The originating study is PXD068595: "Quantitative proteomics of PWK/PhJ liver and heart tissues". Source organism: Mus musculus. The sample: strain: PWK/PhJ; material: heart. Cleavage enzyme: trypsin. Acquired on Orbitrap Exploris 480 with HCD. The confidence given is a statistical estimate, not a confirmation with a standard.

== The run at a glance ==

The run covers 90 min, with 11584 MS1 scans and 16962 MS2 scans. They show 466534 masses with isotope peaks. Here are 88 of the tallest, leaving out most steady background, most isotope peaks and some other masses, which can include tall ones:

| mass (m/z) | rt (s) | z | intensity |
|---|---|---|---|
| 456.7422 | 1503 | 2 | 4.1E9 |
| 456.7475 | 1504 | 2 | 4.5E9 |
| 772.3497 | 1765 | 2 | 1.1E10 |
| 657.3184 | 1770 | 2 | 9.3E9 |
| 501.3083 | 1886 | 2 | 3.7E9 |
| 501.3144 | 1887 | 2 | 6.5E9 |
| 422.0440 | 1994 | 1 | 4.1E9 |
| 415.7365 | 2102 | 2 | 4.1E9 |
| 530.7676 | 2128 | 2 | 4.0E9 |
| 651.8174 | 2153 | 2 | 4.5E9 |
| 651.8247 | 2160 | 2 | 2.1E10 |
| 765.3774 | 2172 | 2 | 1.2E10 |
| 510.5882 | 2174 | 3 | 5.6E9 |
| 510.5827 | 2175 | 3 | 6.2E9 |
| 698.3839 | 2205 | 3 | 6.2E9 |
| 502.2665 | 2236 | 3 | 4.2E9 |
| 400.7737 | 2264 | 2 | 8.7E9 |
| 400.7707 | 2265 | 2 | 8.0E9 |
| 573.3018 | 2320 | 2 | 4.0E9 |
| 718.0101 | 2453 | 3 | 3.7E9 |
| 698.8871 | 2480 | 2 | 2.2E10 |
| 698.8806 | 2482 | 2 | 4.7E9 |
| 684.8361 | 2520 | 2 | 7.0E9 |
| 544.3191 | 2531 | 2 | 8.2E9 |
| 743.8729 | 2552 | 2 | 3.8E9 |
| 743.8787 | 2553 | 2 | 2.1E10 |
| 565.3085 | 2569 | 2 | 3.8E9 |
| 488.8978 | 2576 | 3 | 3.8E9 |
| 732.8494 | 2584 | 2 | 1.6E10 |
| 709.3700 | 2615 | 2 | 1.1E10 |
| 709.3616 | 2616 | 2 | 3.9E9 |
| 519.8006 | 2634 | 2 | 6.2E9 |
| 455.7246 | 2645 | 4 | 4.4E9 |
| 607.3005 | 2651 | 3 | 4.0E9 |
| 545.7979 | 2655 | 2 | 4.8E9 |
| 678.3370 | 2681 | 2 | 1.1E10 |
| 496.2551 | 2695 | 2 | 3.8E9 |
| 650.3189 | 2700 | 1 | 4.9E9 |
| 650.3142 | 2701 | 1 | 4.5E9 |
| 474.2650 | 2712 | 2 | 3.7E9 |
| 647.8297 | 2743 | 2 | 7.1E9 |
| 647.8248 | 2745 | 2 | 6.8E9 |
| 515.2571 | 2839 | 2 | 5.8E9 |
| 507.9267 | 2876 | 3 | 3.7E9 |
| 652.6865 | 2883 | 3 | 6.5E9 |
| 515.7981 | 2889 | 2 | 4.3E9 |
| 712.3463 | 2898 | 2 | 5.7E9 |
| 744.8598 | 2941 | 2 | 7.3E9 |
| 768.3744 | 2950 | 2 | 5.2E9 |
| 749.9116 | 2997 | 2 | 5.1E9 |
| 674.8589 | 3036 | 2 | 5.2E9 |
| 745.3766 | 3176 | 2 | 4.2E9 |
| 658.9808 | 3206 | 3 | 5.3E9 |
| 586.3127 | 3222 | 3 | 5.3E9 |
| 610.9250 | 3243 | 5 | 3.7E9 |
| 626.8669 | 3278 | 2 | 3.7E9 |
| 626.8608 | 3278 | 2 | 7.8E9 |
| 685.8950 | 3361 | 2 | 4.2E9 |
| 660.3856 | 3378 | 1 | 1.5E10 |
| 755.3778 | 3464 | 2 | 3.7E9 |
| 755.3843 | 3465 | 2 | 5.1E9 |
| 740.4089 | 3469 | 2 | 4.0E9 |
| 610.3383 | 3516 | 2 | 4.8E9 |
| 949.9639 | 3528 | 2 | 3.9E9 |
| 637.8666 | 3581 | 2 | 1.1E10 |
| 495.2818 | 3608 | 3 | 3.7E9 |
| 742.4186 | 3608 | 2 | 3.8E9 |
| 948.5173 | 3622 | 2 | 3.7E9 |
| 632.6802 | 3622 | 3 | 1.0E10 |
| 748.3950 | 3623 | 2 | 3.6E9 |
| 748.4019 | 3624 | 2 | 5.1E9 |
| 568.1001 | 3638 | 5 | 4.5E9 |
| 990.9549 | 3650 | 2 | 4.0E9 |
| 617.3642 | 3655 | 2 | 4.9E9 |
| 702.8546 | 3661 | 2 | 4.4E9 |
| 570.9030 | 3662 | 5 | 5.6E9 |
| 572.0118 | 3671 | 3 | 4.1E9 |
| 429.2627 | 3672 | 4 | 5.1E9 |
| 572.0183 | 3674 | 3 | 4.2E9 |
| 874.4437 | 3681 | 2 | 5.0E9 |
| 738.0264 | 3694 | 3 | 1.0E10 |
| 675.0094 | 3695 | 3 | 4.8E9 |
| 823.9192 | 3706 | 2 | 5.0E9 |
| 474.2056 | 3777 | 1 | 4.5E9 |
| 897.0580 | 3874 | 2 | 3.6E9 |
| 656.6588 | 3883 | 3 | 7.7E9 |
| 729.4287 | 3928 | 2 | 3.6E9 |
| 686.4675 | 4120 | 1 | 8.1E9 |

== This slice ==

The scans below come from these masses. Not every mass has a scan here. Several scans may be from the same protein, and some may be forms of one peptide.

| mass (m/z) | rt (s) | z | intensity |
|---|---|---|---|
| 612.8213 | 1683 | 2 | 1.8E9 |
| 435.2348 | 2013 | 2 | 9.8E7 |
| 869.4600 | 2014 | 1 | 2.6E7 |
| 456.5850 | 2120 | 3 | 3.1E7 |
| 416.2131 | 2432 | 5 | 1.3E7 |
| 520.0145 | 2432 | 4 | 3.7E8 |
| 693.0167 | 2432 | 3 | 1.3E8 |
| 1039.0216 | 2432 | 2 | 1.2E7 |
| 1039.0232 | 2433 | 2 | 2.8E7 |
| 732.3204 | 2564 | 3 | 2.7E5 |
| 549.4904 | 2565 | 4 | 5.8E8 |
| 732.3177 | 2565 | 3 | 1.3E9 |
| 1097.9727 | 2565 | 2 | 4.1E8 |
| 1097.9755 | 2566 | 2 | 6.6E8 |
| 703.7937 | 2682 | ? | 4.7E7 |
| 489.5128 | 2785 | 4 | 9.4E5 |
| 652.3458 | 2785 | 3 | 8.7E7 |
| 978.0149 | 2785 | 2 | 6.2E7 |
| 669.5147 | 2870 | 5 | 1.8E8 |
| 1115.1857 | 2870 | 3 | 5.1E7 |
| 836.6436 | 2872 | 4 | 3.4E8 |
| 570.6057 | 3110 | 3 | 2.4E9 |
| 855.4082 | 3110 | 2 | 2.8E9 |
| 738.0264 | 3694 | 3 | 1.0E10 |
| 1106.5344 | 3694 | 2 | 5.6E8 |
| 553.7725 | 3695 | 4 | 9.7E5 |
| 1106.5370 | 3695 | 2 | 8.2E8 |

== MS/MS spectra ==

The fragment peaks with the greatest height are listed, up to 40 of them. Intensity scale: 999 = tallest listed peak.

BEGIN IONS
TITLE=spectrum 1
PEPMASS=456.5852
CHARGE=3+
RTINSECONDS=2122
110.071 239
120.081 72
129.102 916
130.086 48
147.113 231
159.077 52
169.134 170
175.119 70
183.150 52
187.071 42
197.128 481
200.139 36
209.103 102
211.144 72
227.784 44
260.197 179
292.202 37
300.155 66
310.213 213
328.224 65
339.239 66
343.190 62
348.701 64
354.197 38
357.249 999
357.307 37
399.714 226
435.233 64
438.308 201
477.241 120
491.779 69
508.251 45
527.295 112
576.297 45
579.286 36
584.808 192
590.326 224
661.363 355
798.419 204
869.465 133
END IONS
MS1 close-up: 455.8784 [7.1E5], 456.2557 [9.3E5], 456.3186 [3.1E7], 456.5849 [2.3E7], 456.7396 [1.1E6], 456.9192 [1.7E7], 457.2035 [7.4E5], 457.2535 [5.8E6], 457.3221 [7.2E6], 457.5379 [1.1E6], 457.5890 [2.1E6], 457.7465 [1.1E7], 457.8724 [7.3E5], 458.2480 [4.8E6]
Annotated peaks:
175.119  y1 +R
477.241  y4 +QSS
590.326  y5 +L
661.363  y6 +A
798.419  y7 +H
399.714  y7^2
869.465  y8 +A
435.233  y8^2
491.779  y9^2 +L
527.295  y10^2 +A
584.808  y11^2 +N[+0.9840]
200.139  b2 +AK
354.197  b7^2
576.297  y11-17^2
300.155  internal N[+0.9840]AL
110.071  Imm-H
Match: AKN[+0.9840]ALAHALQSSR - firm, 99%

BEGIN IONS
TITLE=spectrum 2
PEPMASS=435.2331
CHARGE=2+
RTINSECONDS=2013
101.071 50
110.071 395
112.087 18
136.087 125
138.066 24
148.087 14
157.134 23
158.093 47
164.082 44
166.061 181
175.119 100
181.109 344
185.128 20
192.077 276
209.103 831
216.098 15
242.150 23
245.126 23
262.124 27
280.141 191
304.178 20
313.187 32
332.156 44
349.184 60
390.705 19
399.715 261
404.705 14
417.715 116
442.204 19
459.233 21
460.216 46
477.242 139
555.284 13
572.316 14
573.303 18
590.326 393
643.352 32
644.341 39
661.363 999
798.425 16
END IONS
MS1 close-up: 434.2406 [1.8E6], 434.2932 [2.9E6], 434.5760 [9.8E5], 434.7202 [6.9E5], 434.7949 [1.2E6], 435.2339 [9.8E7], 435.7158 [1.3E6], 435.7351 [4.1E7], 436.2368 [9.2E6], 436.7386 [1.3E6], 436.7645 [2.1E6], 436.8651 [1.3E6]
Relative to scan 1, the neutral mass is about 498.28 Da lighter. The peaks in common include scan 1's y1, y4, y5, y6, y7 and y7^2.
Annotated peaks:
175.119  y1 +R
349.184  y3 +SS
477.242  y4 +Q
590.326  y5 +L
661.363  y6 +A
798.425  y7 +H
399.715  y7^2
209.103  b2 +AH
280.141  b3 +A
158.093  y1-17
245.126  y2-17
332.156  y3-17
459.233  y4-18
460.216  y4-17
572.316  y5-18
573.303  y5-17
643.352  y6-18
644.341  y6-17
390.705  y7-18^2
181.109  a2
157.134  internal AL-28
185.128  internal AL
216.098  internal QS
242.150  internal LQ
313.187  internal ALQ
101.071  Imm-Q
110.071  Imm-H
112.087  Imm-R-17
Match: AHALQSSR - firm, 99%

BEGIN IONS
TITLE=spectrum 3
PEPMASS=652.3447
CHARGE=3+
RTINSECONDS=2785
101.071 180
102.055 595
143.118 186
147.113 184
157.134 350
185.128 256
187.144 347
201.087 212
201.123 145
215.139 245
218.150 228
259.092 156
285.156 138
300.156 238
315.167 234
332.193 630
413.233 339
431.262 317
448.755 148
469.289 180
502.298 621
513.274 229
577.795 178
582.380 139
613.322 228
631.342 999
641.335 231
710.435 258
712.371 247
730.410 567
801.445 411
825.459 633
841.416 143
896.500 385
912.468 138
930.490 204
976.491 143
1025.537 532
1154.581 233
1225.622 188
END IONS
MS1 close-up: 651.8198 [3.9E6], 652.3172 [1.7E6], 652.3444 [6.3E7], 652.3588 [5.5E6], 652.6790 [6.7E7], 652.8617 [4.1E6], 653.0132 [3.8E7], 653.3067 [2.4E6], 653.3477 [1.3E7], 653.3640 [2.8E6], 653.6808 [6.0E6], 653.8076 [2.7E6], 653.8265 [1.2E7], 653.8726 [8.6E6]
Annotated peaks:
147.113  y1 +K
218.150  y2 +A
332.193  y3 +N
431.262  y4 +V
502.298  y5 +A
631.342  y6 +E
730.410  y7 +V
801.445  y8 +A
930.490  y9 +E
185.128  b2 +LA
469.289  b4 +QR
710.435  b6 +LQ
825.459  b7 +D
413.233  b7^2
896.500  b8 +A
448.755  b8^2
1025.537  b9 +E
513.274  b9^2
1154.581  b10 +E
577.795  b10^2
1225.622  b11 +A
201.123  y2-17
315.167  y3-17
157.134  a2
201.087  internal AE
259.092  internal EE
285.156  internal AVN
300.156  internal EAV
101.071  Imm-Q
102.055  Imm-E
Match: LAQRLQDAEEAVEAVNAK - firm, 99%

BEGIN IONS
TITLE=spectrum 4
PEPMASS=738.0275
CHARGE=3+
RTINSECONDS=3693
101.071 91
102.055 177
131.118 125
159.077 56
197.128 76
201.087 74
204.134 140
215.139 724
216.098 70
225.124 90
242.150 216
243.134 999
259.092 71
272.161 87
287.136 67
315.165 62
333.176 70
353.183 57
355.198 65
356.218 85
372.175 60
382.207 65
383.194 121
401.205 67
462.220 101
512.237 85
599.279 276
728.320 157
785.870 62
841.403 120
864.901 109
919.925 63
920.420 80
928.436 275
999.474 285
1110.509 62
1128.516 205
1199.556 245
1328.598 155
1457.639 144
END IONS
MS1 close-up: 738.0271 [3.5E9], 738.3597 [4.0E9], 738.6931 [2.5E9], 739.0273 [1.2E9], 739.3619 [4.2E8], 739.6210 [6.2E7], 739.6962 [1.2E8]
Annotated peaks:
204.134  y2 +GK
333.176  y3 +E
462.220  y4 +E
599.279  y5 +H
728.320  y6 +E
841.403  y7 +L
928.436  y8 +S
999.474  y9 +A
1128.516  y10 +E
1199.556  y11 +A
1328.598  y12 +E
1457.639  y13 +E
785.870  y14^2 +L
864.901  y16^2 +SA
243.134  b2 +LE
356.218  b3 +L
315.165  y3-18
1110.509  y10-18
919.925  y17-18^2
920.420  y17-17^2
225.124  b2-18
215.139  a2
159.077  internal SA
201.087  internal EA
216.098  internal QS
242.150  internal LQ
259.092  internal EE
272.161  internal SAL
287.136  internal QSA
372.175  internal LEE
401.205  internal SALE
101.071  Imm-Q
102.055  Imm-E
Match: LELQSALEEAEASLEHEEGK - firm, 99%

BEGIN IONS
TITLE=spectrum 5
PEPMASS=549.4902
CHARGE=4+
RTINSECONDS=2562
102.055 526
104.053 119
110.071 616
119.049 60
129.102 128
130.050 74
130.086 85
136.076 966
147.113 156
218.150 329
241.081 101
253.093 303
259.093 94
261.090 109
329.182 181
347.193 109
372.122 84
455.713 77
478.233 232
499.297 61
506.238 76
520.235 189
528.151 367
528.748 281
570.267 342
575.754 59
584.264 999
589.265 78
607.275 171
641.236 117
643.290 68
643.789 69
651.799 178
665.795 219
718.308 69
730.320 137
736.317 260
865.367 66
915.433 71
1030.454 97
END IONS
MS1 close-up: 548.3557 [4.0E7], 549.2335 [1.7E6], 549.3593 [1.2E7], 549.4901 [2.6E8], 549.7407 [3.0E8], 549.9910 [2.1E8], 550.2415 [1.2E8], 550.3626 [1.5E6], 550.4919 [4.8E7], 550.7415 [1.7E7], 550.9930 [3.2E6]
Annotated peaks:
147.113  y1 +K
218.150  y2 +A
347.193  y3 +E
478.233  y4 +M
607.275  y5 +E
736.317  y6 +E
865.367  y7 +E
253.093  b2 +HD
528.151  b4 +C[+57.0215]D
641.236  b5 +L
455.713  b7^2 +LR
520.235  b8^2 +E
584.264  b9^2 +Q
665.795  b10^2 +Y
730.320  b11^2 +E
129.102  y1-18
130.086  y1-17
329.182  y3-18
589.265  y5-18
718.308  y6-18
575.754  b9-17^2
241.081  internal EE-18
259.093  internal EE
261.090  internal EM
102.055  Imm-E
104.053  Imm-M
110.071  Imm-H
136.076  Imm-Y
Match: HDC[+57.0215]DLLREQYEEEMEAK - firm, 99%

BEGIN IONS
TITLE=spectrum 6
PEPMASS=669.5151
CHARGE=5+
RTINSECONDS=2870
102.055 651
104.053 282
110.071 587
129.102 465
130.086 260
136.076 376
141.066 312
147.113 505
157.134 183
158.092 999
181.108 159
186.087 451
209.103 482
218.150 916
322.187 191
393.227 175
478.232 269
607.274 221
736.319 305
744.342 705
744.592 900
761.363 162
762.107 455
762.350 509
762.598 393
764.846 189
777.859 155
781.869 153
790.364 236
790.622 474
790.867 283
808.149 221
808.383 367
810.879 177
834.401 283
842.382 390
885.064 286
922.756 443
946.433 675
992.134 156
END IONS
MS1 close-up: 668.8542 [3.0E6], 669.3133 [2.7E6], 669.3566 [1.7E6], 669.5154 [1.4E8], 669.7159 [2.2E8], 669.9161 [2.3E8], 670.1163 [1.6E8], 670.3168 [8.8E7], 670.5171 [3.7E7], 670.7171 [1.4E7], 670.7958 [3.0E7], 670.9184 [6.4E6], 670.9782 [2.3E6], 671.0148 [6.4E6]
Against scan 5, the neutral mass is about 1148.61 Da heavier. Recurring here: scan 5's y1, y2, y4, y5 and y6.
Annotated peaks:
147.113  y1 +K
218.150  y2 +A
478.232  y4 +ME
607.274  y5 +E
736.319  y6 +E
777.859  y12^2
834.401  y13^2 +L
842.382  y20^3
885.064  y21^3 +Q
922.756  y22^3 +L
946.433  y23^3 +A
186.087  b2 +NA
129.102  y1-18
130.086  y1-17
158.092  a2
181.108  internal AH-28
209.103  internal AH
322.187  internal LAH
393.227  internal ALAH
102.055  Imm-E
104.053  Imm-M
110.071  Imm-H
136.076  Imm-Y
Match: NALAHALQSSRHDC[+57.0215]DLLREQYEEEMEAK - good, 90%

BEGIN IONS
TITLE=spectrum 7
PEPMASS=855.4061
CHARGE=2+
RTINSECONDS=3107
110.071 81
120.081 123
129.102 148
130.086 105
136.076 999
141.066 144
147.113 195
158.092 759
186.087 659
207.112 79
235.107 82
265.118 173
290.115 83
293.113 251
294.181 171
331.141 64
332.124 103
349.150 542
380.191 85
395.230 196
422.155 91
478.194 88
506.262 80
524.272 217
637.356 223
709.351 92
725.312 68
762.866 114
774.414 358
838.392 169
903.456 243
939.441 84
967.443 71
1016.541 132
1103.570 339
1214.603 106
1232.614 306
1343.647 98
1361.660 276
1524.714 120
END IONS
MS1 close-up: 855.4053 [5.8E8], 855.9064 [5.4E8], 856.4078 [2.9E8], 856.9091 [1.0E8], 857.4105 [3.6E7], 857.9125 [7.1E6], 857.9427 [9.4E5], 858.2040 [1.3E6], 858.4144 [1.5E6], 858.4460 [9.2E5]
Annotated peaks:
147.113  y1 +K
294.181  y2 +F
395.230  y3 +T
524.272  y4 +E
637.356  y5 +L
774.414  y6 +H
903.456  y7 +E
1016.541  y8 +L
1103.570  y9 +S
1232.614  y10 +E
1361.660  y11 +E
1524.714  y12 +Y
762.866  y12^2
186.087  b2 +NA
349.150  b3 +Y
478.194  b4 +E
129.102  y1-18
130.086  y1-17
506.262  y4-18
1214.603  y10-18
1343.647  y11-18
331.141  b3-18
332.124  b3-17
158.092  a2
207.112  internal AY-28
235.107  internal AY
265.118  internal YE-28
293.113  internal YE
380.191  internal LEH
422.155  internal YEE
110.071  Imm-H
120.081  Imm-F
136.076  Imm-Y
Match: NAYEESLEHLETFK - firm, 99%

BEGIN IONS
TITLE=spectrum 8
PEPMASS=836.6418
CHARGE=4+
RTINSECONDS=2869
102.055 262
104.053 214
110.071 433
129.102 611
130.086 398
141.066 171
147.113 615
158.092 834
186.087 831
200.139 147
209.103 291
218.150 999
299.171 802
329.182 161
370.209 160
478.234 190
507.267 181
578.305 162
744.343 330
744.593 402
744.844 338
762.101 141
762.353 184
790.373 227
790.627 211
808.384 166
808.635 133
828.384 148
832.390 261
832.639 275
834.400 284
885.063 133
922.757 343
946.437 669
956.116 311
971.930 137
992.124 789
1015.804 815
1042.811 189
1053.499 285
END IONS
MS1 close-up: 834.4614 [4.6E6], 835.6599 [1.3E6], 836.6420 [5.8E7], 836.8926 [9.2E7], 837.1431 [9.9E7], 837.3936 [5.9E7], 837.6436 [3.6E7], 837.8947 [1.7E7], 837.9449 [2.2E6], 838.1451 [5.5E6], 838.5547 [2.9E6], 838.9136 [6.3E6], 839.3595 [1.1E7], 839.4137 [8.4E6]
The same neutral mass as scan 6, in a different charge state and at about the same time. The peaks in common include scan 6's b2, y1, y2, y4, y13^2, y21^3, y22^3 and y23^3.
Annotated peaks:
147.113  y1 +K
218.150  y2 +A
478.234  y4 +ME
834.400  y13^2
971.930  y15^2 +C[+57.0215]D
885.063  y21^3
922.757  y22^3 +L
946.437  y23^3 +A
992.124  y24^3 +H
1015.804  y25^3 +A
762.101  y25^4
1053.499  y26^3 +L
790.373  y26^4
186.087  b2 +NA
299.171  b3 +L
370.209  b4 +A
507.267  b5 +H
578.305  b6 +A
956.116  b24^3
1042.811  b26^3 +ME
129.102  y1-18
130.086  y1-17
200.139  y2-18
329.182  y3-18
158.092  a2
832.390  precursor-17^4
209.103  internal AH
102.055  Imm-E
104.053  Imm-M
110.071  Imm-H
762.353  y25^4+i
790.627  y26^4+i
832.639  precursor-17^4+i
Match: NALAHALQSSRHDC[+57.0215]DLLREQYEEEMEAK - good, 90%

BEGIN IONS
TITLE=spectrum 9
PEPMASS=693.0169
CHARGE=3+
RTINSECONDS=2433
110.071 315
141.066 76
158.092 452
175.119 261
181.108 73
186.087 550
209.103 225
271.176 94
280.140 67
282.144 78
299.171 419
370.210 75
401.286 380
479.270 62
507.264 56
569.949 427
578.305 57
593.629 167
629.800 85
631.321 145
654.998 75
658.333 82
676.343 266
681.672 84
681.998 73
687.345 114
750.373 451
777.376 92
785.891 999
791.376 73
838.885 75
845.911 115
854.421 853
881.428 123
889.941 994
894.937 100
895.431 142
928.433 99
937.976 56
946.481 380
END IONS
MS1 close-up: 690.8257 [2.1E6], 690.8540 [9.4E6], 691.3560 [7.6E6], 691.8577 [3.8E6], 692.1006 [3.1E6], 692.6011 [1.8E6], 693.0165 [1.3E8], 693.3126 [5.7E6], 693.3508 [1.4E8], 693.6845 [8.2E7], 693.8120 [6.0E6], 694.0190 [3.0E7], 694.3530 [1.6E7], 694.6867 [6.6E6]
Relative to scan 8, the neutral mass is about 1266.51 Da lighter. The peaks in common include scan 8's b2, b3, b4, b5 and b6. Moved by the same mass, divided by the ion's charge: that scan's y25^3 to 593.629 (y15^3 here), y26^3 to 631.321 (y16^3 here).
Annotated peaks:
175.119  y1 +R
401.286  y3 +LL
676.343  y5 +C[+57.0215]D
791.376  y6 +D
928.433  y7 +H
629.800  y10^2 +SSR
750.373  y12^2 +LQ
785.891  y13^2 +A
854.421  y14^2 +H
889.941  y15^2 +A
593.629  y15^3
946.481  y16^2 +L
631.321  y16^3
654.998  y17^3 +A
186.087  b2 +NA
299.171  b3 +L
370.210  b4 +A
507.264  b5 +H
578.305  b6 +A
838.885  b15^2
895.431  b16^2 +L
658.333  y5-18
777.376  y13-17^2
845.911  y14-17^2
881.428  y15-17^2
937.976  y16-17^2
282.144  b3-17
158.092  a2
271.176  a3
479.270  a5
687.345  precursor-17^3
181.108  internal AH-28
209.103  internal AH
280.140  internal AHA
110.071  Imm-H
Match: NALAHALQSSRHDC[+57.0215]DLLR - firm, 99%

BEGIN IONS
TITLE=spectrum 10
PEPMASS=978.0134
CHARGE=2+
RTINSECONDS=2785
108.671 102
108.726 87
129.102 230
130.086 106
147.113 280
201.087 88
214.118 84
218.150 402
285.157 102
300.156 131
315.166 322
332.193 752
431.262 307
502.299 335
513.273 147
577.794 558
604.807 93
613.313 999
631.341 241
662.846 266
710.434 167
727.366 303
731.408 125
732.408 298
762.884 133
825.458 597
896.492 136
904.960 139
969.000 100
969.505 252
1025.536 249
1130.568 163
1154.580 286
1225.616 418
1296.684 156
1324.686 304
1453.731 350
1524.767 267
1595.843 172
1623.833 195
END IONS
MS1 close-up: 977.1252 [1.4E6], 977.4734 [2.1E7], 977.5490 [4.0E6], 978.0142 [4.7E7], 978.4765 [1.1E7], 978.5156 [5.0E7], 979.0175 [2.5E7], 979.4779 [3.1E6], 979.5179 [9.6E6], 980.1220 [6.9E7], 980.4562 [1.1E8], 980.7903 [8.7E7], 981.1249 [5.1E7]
Same neutral mass as scan 3, in a different charge state and at about the same time. Recurring here: scan 3's b10^2, b11, y1, y2, y3, y4, y5 and y6.
Annotated peaks:
147.113  y1 +K
218.150  y2 +A
332.193  y3 +N
431.262  y4 +V
502.299  y5 +A
631.341  y6 +E
1130.568  y11
710.434  b6
825.458  b7 +D
896.492  b8 +A
1025.536  b9 +E
513.273  b9^2
1154.580  b10 +E
577.794  b10^2
1225.616  b11 +A
613.313  b11^2
1324.686  b12 +V
662.846  b12^2
1453.731  b13 +E
727.366  b13^2
1524.767  b14 +A
762.884  b14^2
1623.833  b15 +V
904.960  b17^2 +NA
129.102  y1-18
130.086  y1-17
315.166  y3-17
1296.684  a12
1595.843  a15
969.000  precursor-18^2
969.505  precursor-17^2
201.087  internal AE
214.118  internal VN
285.157  internal AVN
300.156  internal EAV
Match: LAQRLQDAEEAVEAVNAK - firm, 99%

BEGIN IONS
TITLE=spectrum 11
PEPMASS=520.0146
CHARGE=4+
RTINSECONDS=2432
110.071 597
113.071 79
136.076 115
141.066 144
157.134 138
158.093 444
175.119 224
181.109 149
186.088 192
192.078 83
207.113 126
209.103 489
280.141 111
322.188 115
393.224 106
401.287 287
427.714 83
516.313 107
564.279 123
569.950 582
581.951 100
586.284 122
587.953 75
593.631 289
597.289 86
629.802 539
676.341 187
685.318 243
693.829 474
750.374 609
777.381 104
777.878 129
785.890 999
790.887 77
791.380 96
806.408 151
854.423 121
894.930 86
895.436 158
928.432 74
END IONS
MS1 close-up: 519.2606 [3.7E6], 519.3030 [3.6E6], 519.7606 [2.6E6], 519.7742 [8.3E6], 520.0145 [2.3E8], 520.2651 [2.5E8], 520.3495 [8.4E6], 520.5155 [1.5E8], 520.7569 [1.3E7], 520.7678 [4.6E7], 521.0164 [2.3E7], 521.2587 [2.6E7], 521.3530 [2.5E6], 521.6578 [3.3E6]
Same neutral mass as scan 9, in a different charge state and at about the same time. Recurring here: scan 9's y5, y6, y7, y10^2, y12^2, y13^2, y14^2 and y15^3.
Annotated peaks:
175.119  y1 +R
401.287  y3 +LL
516.313  y4 +D
676.341  y5 +C[+57.0215]
791.380  y6 +D
928.432  y7 +H
586.284  y9^2 +SR
629.802  y10^2 +S
693.829  y11^2 +Q
750.374  y12^2 +L
785.890  y13^2 +A
854.423  y14^2 +H
569.950  y14^3
593.631  y15^3 +A
186.088  b2 +NA
597.289  b16^3
685.318  y11-17^2
777.381  y13-17^2
158.093  a2
181.109  internal AH-28
209.103  internal AH
280.141  internal AHA
322.188  internal LAH
393.224  internal ALAH
110.071  Imm-H
777.878  y13-17^2+i
Match: NALAHALQSSRHDC[+57.0215]DLLR - firm, 99%

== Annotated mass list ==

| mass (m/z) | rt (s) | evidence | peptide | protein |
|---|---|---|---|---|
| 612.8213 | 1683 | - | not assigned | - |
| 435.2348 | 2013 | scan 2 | AHALQSSR | Myh6 (or a close relative) |
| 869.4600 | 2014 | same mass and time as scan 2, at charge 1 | AHALQSSR | Myh6 (or a close relative) |
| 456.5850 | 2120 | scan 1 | AKN[+0.9840]ALAHALQSSR | Myh6 (or a close relative) |
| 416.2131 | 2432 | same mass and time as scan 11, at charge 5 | NALAHALQSSRHDC[+57.0215]DLLR | Myh6 (or a close relative) |
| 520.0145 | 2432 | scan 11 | NALAHALQSSRHDC[+57.0215]DLLR | Myh6 (or a close relative) |
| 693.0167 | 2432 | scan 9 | NALAHALQSSRHDC[+57.0215]DLLR | Myh6 (or a close relative) |
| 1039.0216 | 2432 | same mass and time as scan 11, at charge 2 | NALAHALQSSRHDC[+57.0215]DLLR | Myh6 (or a close relative) |
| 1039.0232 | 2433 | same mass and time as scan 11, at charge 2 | NALAHALQSSRHDC[+57.0215]DLLR | Myh6 (or a close relative) |
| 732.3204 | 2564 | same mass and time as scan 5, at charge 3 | HDC[+57.0215]DLLREQYEEEMEAK | Myh6 |
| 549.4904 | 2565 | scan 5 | HDC[+57.0215]DLLREQYEEEMEAK | Myh6 |
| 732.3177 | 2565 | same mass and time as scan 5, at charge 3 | HDC[+57.0215]DLLREQYEEEMEAK | Myh6 |
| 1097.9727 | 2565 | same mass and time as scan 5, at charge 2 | HDC[+57.0215]DLLREQYEEEMEAK | Myh6 |
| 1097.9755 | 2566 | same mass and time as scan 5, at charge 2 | HDC[+57.0215]DLLREQYEEEMEAK | Myh6 |
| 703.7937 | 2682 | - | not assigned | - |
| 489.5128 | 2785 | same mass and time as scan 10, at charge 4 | LAQRLQDAEEAVEAVNAK | Myh6 (or a close relative) |
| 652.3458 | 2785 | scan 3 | LAQRLQDAEEAVEAVNAK | Myh6 (or a close relative) |
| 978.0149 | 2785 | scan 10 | LAQRLQDAEEAVEAVNAK | Myh6 (or a close relative) |
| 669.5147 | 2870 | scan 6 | NALAHALQSSRHDC[+57.0215]DLLREQYEEEMEAK | Myh6 |
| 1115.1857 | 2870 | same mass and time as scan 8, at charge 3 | NALAHALQSSRHDC[+57.0215]DLLREQYEEEMEAK | Myh6 |
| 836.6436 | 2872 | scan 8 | NALAHALQSSRHDC[+57.0215]DLLREQYEEEMEAK | Myh6 |
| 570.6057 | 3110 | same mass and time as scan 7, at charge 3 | NAYEESLEHLETFK | Myh6 (or a close relative) |
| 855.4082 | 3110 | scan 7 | NAYEESLEHLETFK | Myh6 (or a close relative) |
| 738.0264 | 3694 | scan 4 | LELQSALEEAEASLEHEEGK | Myh6 (or a close relative) |
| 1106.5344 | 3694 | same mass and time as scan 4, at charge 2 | LELQSALEEAEASLEHEEGK | Myh6 (or a close relative) |
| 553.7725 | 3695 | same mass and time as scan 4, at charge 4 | LELQSALEEAEASLEHEEGK | Myh6 (or a close relative) |
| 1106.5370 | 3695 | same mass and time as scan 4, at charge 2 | LELQSALEEAEASLEHEEGK | Myh6 (or a close relative) |

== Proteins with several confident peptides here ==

- Scans 1, 2, 3, 4, 5, 6, 7, 8, 9, 10 and 11: 8 peptides of Myosin-6 (Myh6, Q02566). These scans cover residues 1327-1356, 1395-1412, 1488-1501 and 1540-1559 of its 1938 residues. 6 of the peptides could also come from a close relative.